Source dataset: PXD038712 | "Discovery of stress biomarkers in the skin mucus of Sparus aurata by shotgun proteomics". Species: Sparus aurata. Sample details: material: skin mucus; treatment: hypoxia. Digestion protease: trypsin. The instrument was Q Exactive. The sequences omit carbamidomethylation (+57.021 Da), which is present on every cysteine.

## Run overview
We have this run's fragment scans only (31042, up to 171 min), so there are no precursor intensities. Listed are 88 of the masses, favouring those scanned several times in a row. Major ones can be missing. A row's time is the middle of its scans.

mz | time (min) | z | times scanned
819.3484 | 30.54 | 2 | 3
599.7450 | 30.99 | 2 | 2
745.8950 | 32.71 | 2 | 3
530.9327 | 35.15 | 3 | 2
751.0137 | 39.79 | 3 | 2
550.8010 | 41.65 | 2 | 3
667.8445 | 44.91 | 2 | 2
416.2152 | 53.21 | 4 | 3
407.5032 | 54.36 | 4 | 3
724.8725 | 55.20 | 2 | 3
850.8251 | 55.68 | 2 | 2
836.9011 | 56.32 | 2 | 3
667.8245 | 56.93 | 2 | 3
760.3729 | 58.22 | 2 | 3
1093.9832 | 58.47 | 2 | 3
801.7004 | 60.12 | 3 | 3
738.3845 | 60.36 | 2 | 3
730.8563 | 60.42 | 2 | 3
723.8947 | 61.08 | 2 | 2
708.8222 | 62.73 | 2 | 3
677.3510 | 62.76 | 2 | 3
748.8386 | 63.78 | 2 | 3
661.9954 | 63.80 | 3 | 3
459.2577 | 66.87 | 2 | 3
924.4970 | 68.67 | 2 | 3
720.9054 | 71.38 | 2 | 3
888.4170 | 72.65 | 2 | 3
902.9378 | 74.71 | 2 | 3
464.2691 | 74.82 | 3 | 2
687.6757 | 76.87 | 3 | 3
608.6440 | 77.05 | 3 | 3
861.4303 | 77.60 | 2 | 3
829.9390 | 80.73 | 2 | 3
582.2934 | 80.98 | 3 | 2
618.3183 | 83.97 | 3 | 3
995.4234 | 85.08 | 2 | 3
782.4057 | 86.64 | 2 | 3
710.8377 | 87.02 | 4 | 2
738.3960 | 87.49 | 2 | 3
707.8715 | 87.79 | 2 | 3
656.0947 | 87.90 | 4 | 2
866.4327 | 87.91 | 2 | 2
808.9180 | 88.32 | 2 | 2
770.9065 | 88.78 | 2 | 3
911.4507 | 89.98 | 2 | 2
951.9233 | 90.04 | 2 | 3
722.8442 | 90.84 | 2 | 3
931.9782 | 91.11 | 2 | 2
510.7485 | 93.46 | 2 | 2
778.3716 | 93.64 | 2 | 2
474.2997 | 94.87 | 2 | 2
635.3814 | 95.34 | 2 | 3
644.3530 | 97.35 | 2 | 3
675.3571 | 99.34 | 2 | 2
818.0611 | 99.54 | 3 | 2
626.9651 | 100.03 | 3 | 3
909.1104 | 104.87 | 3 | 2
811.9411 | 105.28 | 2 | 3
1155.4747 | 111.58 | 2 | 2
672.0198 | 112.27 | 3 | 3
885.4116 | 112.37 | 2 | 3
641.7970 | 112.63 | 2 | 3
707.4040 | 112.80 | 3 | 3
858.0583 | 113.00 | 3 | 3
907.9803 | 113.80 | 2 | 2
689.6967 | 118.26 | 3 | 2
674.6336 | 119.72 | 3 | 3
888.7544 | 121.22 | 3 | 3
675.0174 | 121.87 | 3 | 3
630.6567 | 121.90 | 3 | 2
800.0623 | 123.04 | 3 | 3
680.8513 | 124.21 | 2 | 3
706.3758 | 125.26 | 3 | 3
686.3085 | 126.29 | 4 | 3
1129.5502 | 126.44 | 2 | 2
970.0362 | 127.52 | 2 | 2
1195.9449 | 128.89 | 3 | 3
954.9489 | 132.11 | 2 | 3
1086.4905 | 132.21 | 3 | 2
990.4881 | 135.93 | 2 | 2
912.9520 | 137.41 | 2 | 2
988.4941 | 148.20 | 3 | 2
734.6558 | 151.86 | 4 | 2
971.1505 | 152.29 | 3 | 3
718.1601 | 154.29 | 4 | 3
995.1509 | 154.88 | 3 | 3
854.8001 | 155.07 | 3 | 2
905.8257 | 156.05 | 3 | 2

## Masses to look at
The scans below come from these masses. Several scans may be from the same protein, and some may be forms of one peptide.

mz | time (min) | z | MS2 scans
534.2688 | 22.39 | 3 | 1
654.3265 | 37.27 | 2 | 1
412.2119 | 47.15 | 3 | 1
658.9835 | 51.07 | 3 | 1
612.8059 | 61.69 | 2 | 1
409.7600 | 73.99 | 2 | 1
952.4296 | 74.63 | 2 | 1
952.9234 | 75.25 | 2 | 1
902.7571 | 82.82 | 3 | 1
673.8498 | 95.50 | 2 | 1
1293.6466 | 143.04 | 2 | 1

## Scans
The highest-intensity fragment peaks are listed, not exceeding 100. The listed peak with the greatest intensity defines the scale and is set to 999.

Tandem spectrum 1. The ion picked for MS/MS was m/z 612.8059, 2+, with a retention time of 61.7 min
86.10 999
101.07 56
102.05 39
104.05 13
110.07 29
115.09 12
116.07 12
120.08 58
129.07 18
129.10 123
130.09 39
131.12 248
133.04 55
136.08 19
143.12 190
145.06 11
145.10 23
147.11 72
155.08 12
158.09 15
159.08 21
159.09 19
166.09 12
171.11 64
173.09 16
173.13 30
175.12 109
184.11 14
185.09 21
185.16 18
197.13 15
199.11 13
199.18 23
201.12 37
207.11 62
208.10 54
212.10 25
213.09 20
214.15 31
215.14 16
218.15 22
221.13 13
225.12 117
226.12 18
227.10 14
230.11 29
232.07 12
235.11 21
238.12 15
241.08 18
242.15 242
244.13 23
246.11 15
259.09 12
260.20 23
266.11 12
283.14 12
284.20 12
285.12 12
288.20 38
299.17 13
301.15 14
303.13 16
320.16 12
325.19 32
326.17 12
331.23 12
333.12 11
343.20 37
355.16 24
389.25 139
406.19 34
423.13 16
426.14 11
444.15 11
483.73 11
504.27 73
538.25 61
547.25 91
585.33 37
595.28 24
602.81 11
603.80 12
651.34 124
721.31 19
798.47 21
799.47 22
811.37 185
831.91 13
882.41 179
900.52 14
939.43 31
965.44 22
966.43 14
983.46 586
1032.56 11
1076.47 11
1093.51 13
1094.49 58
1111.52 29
Ions assigned: y1 (175.12); y2 (288.20); y3 (389.25); y4 (504.27); y5 (651.34); y6 (811.37); y6^2 (406.19); y7 (882.41); y8 (983.46); y9 (1111.52); b2 (242.15); b3 (343.20); y1-NH3 (158.09); y8-H2O (965.44); y8-NH3 (966.43); y9-H2O (1093.51); y9-NH3 (1094.49); y9-H2O^2 (547.25); b2-NH3 (225.12); b3-H2O (325.19); b3-NH3 (326.17); a2 (214.15); p-H2O^2 (603.80); internal TA-CO (145.10); internal TA-H2O (155.08); internal TA (173.09); internal TI-H2O (197.13); internal QT-H2O (212.10); internal TI (215.14); internal QT (230.11); internal AC (232.07); internal QTA-H2O (283.14); internal QTA (301.15); internal TAC (333.12); internal CFD (423.13); L/I immonium (86.10); Q immonium (101.07); F immonium (120.08); C(cam) immonium (133.04)
Match: IQTACFDTIR (confidence 99%)
From: Isocitrate dehydrogenase [NAD] subunit, mitochondrial (IDH3A, A0A671UN86)

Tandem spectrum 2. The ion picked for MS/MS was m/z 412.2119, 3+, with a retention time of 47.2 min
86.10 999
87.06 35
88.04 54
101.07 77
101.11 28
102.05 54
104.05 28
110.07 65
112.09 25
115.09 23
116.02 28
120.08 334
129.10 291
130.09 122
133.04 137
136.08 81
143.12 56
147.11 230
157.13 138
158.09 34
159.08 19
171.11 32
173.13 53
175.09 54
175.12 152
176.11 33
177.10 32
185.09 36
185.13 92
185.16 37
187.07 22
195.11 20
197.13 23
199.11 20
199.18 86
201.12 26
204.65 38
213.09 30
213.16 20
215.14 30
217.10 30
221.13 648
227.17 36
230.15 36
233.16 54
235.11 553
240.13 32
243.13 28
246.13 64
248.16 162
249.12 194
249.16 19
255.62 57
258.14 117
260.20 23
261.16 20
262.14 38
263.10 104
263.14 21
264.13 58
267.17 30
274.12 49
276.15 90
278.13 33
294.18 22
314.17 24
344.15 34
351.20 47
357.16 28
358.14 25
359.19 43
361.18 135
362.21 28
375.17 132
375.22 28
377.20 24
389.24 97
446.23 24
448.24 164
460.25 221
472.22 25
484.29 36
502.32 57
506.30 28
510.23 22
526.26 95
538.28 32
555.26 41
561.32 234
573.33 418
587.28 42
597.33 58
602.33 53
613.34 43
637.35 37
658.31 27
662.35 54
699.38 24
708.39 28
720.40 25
Ions assigned: y1 (147.11); y2 (276.15); y3 (389.24); y4 (502.32); y5 (662.35); b3 (375.17); b4 (472.22); y1-H2O (129.10); y1-NH3 (130.09); y2-H2O (258.14); b3-H2O (357.16); b3-NH3 (358.14); b5-H2O (555.26); b5-H2O^2 (278.13); a1 (101.11); L/I immonium (86.10); D immonium (88.04); E immonium (102.05); M immonium (104.05); C(cam) immonium (133.04)
Match: KMDPTCIIEK (confidence 99%)
From: Serine protease (A0A671UFL1)

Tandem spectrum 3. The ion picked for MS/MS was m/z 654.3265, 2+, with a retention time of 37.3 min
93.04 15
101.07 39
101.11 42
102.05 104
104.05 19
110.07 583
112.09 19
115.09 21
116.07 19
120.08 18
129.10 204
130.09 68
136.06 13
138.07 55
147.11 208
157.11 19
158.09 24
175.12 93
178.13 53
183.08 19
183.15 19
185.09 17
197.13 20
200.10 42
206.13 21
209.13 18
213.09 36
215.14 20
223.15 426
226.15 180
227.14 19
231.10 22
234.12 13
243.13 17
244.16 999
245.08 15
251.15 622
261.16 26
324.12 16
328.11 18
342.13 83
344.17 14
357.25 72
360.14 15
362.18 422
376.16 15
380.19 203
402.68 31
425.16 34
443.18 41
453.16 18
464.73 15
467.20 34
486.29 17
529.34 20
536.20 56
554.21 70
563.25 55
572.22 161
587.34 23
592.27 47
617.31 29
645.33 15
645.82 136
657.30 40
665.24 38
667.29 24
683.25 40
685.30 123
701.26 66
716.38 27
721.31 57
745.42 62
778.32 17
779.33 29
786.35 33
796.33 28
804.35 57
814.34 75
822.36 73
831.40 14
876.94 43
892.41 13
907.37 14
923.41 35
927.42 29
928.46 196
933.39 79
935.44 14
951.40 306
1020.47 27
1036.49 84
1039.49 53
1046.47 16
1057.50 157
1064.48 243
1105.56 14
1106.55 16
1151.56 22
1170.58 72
Ions assigned: y1 (147.11); y2 (244.16); y3 (357.25); y4 (486.29); y5 (587.34); y6 (716.38); y7 (831.40); y8 (928.46); y8^2 (464.73); y9 (1057.50); y10 (1170.58); b2 (251.15); b3 (380.19); b5 (592.27); b6 (721.31); b7 (822.36); b8 (951.40); b9 (1064.48); y1-H2O (129.10); y1-NH3 (130.09); y2-H2O (226.15); y2-NH3 (227.14); y9-H2O (1039.49); b3-H2O (362.18); b7-H2O (804.35); b7-H2O^2 (402.68); b8-H2O (933.39); b8-H2O^2 (467.20); b9-H2O (1046.47); a2 (223.15); a8 (923.41); a9 (1036.49); internal PD-CO (185.09); internal PD (213.09); internal LE-CO (215.14); internal ET (231.10); internal LE (243.13); internal DE (245.08); internal EPD-H2O (324.12); internal EPD (342.13); internal ETE (360.14); internal PDET (443.18); internal PDETE (572.22); internal PDETEI (685.30); K immonium (101.11); E immonium (102.05); H immonium (110.07)
Match: HLEPDETEIPK (confidence 99%)
From: Nuclear GTPase SLIP-GC-like (LOC115575308, A0A671Y207)

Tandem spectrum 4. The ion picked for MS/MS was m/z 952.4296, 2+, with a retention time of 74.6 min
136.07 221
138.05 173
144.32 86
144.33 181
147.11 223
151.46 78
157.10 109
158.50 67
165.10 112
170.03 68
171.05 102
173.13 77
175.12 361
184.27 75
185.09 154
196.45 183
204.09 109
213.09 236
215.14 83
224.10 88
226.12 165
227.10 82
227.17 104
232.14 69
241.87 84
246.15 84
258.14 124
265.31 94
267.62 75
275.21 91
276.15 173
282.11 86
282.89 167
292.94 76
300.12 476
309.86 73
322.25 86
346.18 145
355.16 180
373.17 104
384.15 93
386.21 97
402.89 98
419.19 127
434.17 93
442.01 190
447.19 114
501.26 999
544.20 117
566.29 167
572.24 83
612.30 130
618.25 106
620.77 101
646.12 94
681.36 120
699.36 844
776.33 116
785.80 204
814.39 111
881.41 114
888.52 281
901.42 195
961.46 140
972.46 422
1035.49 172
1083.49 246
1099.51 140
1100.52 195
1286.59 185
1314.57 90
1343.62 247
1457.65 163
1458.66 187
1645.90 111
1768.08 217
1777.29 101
Ions assigned: y1 (147.11); y2 (276.15); y4 (501.26); y6 (699.36); y7 (814.39); y8 (901.42); y9 (972.46); y10 (1100.52); y11 (1286.59); y12 (1343.62); y13 (1457.65); b2 (185.09); b3 (300.12); b4 (447.19); b6 (618.25); y2-H2O (258.14); y6-H2O (681.36); y10-NH3 (1083.49); b3-H2O (282.11); b5-NH3 (544.20); a2 (157.10); a4 (419.19); internal PD (213.09); internal PQ (226.12); internal PQE (355.16); internal DFNG (434.17); y13 13C (1458.66)
Match: SPDFNGWQASDPTPQEK (confidence 99%)
From: Protein-glutamine gamma-glutamyltransferase 2 (TGM2, A0A671XK09)

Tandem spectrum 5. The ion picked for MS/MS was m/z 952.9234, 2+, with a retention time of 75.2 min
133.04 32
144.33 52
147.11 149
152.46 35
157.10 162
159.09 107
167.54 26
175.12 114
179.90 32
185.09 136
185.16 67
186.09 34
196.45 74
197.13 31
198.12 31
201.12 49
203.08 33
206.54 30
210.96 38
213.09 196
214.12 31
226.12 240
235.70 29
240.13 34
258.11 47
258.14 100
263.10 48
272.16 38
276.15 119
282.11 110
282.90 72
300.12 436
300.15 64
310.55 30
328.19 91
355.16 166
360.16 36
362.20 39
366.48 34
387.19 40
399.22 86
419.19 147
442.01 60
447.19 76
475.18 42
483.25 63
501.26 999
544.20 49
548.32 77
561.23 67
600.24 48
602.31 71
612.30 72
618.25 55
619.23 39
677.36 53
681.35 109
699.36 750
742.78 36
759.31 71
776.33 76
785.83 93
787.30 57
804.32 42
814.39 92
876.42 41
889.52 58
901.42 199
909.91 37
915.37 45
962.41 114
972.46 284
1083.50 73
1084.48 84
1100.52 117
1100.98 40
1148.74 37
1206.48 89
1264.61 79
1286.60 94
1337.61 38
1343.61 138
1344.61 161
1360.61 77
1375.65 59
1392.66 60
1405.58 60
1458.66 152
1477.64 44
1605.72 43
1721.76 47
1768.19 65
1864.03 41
Compared with scan 4, the neutral mass is about 0.99 Da heavier. The peaks in common include scan 4's y4, y6, y7, y8, y9, y10, y11 and y12. Moved by the same mass: that scan's b6 to 619.23.
Ions assigned: y1 (147.11); y2 (276.15); y4 (501.26); y5 (602.31); y6 (699.36); y7 (814.39); y8 (901.42); y9 (972.46); y10 (1100.52); y11 (1286.60); y12 (1343.61); y14 (1605.72); b2 (185.09); b3 (300.12); b4 (447.19); b6 (619.23); y2-H2O (258.14); y3-NH3 (387.19); y4-H2O (483.25); y6-H2O (681.35); b3-H2O (282.11); b5-H2O (544.20); b7-H2O (787.30); a2 (157.10); a4 (419.19); internal PQ-CO (198.12); internal PD (213.09); internal PQ (226.12); internal QE (258.11); internal DF (263.10); internal PQE (355.16); internal PDF (360.16); internal PDFN(+0.98) (475.18); W immonium (159.09); y12 13C (1344.61)
Match: SPDFN(+0.98)GWQASDPTPQEK (confidence 55%) / SPDFNGWQASDPTPQEK selected as M+1 (confidence 40%)
From: Protein-glutamine gamma-glutamyltransferase 2 (TGM2, A0A671XK09)

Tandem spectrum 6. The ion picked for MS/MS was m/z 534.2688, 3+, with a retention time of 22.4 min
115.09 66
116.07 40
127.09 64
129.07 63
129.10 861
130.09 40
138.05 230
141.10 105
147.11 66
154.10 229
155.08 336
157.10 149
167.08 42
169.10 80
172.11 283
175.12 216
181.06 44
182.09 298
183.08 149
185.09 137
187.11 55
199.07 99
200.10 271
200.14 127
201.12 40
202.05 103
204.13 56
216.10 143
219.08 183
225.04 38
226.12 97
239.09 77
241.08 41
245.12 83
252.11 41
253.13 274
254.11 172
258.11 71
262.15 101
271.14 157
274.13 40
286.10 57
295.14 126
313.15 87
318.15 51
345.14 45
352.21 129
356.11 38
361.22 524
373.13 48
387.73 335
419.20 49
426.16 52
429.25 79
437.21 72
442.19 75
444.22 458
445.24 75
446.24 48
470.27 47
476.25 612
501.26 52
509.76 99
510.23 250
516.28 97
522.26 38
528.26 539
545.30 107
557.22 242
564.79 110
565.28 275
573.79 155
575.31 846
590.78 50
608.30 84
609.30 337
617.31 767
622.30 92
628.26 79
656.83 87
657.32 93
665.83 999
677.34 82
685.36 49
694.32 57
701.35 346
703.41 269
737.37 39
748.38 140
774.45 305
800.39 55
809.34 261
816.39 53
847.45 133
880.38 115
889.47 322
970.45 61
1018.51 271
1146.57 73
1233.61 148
Ions assigned: y1 (175.12); y2 (262.15); y3 (361.22); y4 (476.25); y5 (575.31); y6 (703.41); y6^2 (352.21); y7 (774.45); y7^2 (387.73); y8 (889.47); y8^2 (445.24); y9 (1018.51); y9^2 (509.76); y10 (1146.57); y10^2 (573.79); y11 (1233.61); y11^2 (617.31); y12^2 (665.83); y12^3 (444.22); y13^2 (701.35); b2 (200.10); b3 (271.14); y2-NH3 (245.12); y10-H2O^2 (564.79); y11-H2O^2 (608.30); y12-H2O^2 (656.83); y12-NH3^2 (657.32); b2-H2O (182.09); b2-NH3 (183.08); b3-H2O (253.13); b3-NH3 (254.11); b5-H2O (437.21); b6-H2O (565.28); b7-H2O (694.32); b8-H2O (809.34); b9-H2O (880.38); a2 (172.11); p-H2O^3 (528.26); internal AP-CO (141.10); internal PS-CO (157.10); internal PS-H2O (167.08); internal AP (169.10); internal PS (185.09); internal VS (187.11); internal AK (200.14); internal SQ (216.10); internal QE (258.11); internal PSQ-H2O (295.14); internal PSQ (313.15); internal SQE (345.14); internal QED (373.13); internal PSQE (442.19); internal PSQED (557.22); internal PSQEDA (628.26)
Match: QAAPSQEDAKVDVSR (confidence 99%)
From: Aminoacyl tRNA synthetase complex interacting multifunctional protein 1a (AIMP1, A0A671WZG6)

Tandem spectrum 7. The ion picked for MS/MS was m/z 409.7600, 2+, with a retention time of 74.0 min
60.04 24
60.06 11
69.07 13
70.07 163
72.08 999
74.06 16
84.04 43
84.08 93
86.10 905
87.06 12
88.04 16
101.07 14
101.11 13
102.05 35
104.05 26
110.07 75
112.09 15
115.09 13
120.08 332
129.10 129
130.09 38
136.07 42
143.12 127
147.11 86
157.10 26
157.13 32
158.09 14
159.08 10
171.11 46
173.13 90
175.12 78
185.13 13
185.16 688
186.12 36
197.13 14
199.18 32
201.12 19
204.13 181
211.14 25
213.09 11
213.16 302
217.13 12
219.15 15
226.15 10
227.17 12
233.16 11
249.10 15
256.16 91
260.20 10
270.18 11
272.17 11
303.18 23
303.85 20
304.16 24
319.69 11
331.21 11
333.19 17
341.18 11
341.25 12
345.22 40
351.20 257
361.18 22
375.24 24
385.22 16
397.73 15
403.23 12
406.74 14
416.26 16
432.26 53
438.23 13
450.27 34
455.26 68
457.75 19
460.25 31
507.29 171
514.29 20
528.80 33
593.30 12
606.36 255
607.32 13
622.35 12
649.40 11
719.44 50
Ions assigned: y1 (147.11); y2 (204.13); y3 (351.20); y4 (450.27); y5 (507.29); y6 (606.36); y7 (719.44); b2 (213.16); y1-H2O (129.10); y1-NH3 (130.09); y2-H2O (186.12); y3-H2O (333.19); y4-H2O (432.26); a2 (185.16); internal VG (157.10); internal VGV (256.16); internal LVG (270.18); internal GVF (304.16); internal GVFG (361.18); internal VGVF (403.23); V immonium (72.08); K-NH3 immonium (84.08); L/I immonium (86.10); K immonium (101.11); F immonium (120.08)
Match: VLVGVFGK (confidence 99%)
From: Nuclear GTPase SLIP-GC-like (LOC115575308, A0A671Y207)

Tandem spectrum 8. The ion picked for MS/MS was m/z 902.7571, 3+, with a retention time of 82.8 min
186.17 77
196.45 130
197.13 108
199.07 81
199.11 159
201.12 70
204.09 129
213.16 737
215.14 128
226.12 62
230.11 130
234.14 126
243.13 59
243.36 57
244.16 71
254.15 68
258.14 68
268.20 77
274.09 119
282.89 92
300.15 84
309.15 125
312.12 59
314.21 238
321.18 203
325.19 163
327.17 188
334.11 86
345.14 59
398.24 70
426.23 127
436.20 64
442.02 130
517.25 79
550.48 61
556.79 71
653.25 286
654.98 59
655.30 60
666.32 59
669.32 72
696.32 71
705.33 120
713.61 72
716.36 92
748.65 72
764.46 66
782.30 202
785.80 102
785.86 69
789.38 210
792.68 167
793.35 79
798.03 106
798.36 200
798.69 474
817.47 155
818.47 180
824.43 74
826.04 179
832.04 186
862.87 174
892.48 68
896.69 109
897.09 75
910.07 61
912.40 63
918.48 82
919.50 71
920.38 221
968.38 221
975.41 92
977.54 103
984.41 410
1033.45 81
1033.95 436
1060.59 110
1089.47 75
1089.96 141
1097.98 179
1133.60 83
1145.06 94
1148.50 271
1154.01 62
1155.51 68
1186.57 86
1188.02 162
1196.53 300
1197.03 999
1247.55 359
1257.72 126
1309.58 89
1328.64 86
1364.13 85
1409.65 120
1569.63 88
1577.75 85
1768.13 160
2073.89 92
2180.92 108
Ions assigned: y2 (234.14); y3 (321.18); y4 (436.20); y6 (653.25); y7 (782.30); y8 (968.38); y14^2 (862.87); y15^2 (920.38); y16^2 (984.41); y17^2 (1033.95); y18^2 (1097.98); y19^2 (1148.50); y20^2 (1197.03); y20^3 (798.36); y21^2 (1247.55); y21^3 (832.04); b2 (213.16); b3 (314.21); y16-H2O^2 (975.41); y18-NH3^2 (1089.47); y20-H2O^2 (1188.02); p-NH3^3 (897.09); internal TPT (300.15); internal PTQ-H2O (309.15); internal PTQ (327.17); internal PTQV (426.23); internal PTQVQN(+0.98) (669.32); y20^3 13C (798.69)
Match: VLTPTQVQN(+0.98)RPTCIEWEGCDSSK (confidence 95%)
From: Phosphatidylethanolamine binding protein 1 (pebp1, A0A671XG20)

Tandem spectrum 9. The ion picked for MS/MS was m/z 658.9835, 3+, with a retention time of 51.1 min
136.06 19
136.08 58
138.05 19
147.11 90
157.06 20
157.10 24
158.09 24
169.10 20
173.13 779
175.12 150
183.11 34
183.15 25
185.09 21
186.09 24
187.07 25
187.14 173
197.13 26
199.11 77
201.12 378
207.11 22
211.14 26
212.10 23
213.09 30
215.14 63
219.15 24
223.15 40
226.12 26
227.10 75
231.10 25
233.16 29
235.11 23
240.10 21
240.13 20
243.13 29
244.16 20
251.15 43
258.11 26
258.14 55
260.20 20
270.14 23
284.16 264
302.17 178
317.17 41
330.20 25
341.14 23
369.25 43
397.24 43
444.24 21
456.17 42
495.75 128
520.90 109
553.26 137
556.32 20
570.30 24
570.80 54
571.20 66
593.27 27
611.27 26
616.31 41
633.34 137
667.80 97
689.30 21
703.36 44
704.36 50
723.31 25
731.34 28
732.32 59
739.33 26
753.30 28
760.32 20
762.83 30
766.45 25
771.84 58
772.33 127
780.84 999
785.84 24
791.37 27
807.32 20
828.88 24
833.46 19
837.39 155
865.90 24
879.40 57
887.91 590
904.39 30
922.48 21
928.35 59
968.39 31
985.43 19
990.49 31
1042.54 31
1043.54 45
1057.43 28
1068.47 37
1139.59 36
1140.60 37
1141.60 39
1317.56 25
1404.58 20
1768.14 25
Ions assigned: y1 (175.12); y5 (633.34); y5^2 (317.17); y8 (990.49); y8^2 (495.75); y9^2 (553.26); y11^2 (667.80); y12^2 (732.32); y13^2 (780.84); y14^2 (837.39); y15^2 (887.91); b2 (201.12); b3 (302.17); y1-NH3 (158.09); y5-NH3 (616.31); y6-NH3 (731.34); y11-NH3 (1317.56); y12-H2O^2 (723.31); y13-H2O^2 (771.84); y13-NH3^2 (772.33); y15-NH3^2 (879.40); b2-H2O (183.11); b3-H2O (284.16); b4-H2O (397.24); a2 (173.13); internal LP-CO (183.15); internal TL-CO (187.14); internal TL-H2O (197.13); internal PE-CO (199.11); internal LP (211.14); internal TL (215.14); internal PE (227.10); internal EL (243.13); internal PEN (341.14); internal PEND (456.17); internal PENDD (571.20)
Match: TVTLPENDDELDSTNRR (confidence 99%)
From: DNA-directed RNA polymerase subunit beta (POLR2B, A0A671TX94)
Likely also present: KPDLSYKPPLEPETTQK, charge 3, m/z 657.69; its peaks: y1 (147.11); y6 (703.36); b6 (704.36); y9 (1042.54); y10 (1139.59)

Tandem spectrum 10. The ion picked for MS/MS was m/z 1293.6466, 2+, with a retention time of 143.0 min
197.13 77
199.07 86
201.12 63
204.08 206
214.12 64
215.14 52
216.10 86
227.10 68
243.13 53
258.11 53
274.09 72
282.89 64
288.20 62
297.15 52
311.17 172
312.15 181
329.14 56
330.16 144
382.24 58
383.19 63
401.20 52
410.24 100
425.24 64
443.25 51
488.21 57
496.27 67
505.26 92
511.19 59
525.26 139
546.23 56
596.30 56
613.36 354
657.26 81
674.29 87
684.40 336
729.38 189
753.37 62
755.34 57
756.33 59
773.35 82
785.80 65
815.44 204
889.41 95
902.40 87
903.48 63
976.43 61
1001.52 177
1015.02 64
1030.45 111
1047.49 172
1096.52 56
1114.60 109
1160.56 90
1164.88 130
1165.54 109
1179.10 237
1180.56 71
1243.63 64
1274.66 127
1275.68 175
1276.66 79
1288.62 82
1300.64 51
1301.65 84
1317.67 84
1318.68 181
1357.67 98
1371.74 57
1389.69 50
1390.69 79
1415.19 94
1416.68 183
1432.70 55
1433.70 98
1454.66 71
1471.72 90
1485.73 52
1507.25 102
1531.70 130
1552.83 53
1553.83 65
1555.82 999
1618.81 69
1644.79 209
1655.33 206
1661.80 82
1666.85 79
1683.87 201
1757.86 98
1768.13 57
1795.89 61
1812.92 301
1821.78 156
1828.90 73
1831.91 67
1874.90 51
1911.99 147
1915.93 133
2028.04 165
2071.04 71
Ions assigned: y2 (288.20); y5 (613.36); y6 (684.40); y7 (815.44); y8 (1001.52); y9 (1114.60); y12 (1371.74); y14 (1555.82); y15 (1683.87); y16 (1812.92); y17 (1911.99); b5 (546.23); b6 (674.29); b7 (773.35); b8 (902.40); b9 (1030.45); y15-NH3 (1666.85); y16-NH3 (1795.89); b6-NH3 (657.26); b7-H2O (755.34); b7-NH3 (756.33); b14-NH3 (1454.66); internal PSGS (329.14)
Match: WSGSQQVEQPSGSILWMAPEVIR selected as M+1 (confidence 99%)
From: non-specific serine/threonine protein kinase (ARAF, A0A671UW21)

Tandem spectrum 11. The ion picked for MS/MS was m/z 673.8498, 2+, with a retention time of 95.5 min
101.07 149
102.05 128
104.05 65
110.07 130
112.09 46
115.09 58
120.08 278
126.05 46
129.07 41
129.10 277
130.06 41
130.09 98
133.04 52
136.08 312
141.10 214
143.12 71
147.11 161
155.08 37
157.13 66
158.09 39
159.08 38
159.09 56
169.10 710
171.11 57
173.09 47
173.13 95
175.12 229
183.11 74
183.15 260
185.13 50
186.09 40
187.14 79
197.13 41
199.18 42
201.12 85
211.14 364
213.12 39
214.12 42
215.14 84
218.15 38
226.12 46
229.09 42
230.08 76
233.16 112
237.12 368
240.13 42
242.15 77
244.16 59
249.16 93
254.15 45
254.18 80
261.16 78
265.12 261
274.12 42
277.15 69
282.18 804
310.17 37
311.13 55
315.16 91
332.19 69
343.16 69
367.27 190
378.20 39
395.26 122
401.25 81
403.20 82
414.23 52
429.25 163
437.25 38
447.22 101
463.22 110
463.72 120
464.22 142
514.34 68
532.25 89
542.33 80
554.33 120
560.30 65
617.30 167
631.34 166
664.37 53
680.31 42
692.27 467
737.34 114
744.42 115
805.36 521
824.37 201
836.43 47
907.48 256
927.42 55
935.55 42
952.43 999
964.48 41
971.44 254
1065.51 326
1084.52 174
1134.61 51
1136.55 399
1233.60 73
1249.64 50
Ions assigned: y1 (175.12); y3 (403.20); y4 (532.25); y5 (692.27); y6 (805.36); y7 (952.43); y8 (1065.51); y9 (1136.55); y10 (1233.60); y10^2 (617.30); b2 (211.14); b3 (282.18); b4 (395.26); b5 (542.33); y1-NH3 (158.09); a2 (183.15); a3 (254.18); a4 (367.27); a5 (514.34); internal PAIF (429.25); E immonium (102.05); R-NH3 immonium (112.09); F immonium (120.08); C(cam) immonium (133.04)
Match: LPAIFICENNR (confidence 99%)
From: Pyruvate dehydrogenase E1 component subunit alpha (pdha1a, A0A671TQF2)
Likely also present: TYLFSGPNYMR, charge 2, m/z 674.82; its peaks: b2 (265.12); b3 (378.20); y5 (680.31); y6 (737.34); y7 (824.37); y8 (971.44); y9 (1084.52)

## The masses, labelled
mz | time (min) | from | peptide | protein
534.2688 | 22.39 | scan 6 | QAAPSQEDAKVDVSR | AIMP1
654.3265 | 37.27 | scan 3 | HLEPDETEIPK | Nuclear GTPase SLIP-GC-like (A0A671Y207)
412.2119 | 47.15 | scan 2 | KMDPTCIIEK | Serine protease (A0A671UFL1)
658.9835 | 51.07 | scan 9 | TVTLPENDDELDSTNRR | POLR2B
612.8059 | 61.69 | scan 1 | IQTACFDTIR | IDH3A
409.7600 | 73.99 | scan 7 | VLVGVFGK | Nuclear GTPase SLIP-GC-like (A0A671Y207)
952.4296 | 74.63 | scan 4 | SPDFNGWQASDPTPQEK | TGM2
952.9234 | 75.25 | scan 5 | SPDFN(+0.98)GWQASDPTPQEK (uncertain) | TGM2
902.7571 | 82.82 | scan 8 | VLTPTQVQN(+0.98)RPTCIEWEGCDSSK | pebp1
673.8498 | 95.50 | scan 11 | LPAIFICENNR | pdha1a
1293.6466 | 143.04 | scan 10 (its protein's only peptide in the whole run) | WSGSQQVEQPSGSILWMAPEVIR selected as M+1 | ARAF (rests on one peptide)

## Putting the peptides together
- Scans 3 and 7: 2 peptides of Nuclear GTPase SLIP-GC-like (LOC115575308, A0A671Y207). These scans cover residues 175-182 and 493-503 of its 836 residues.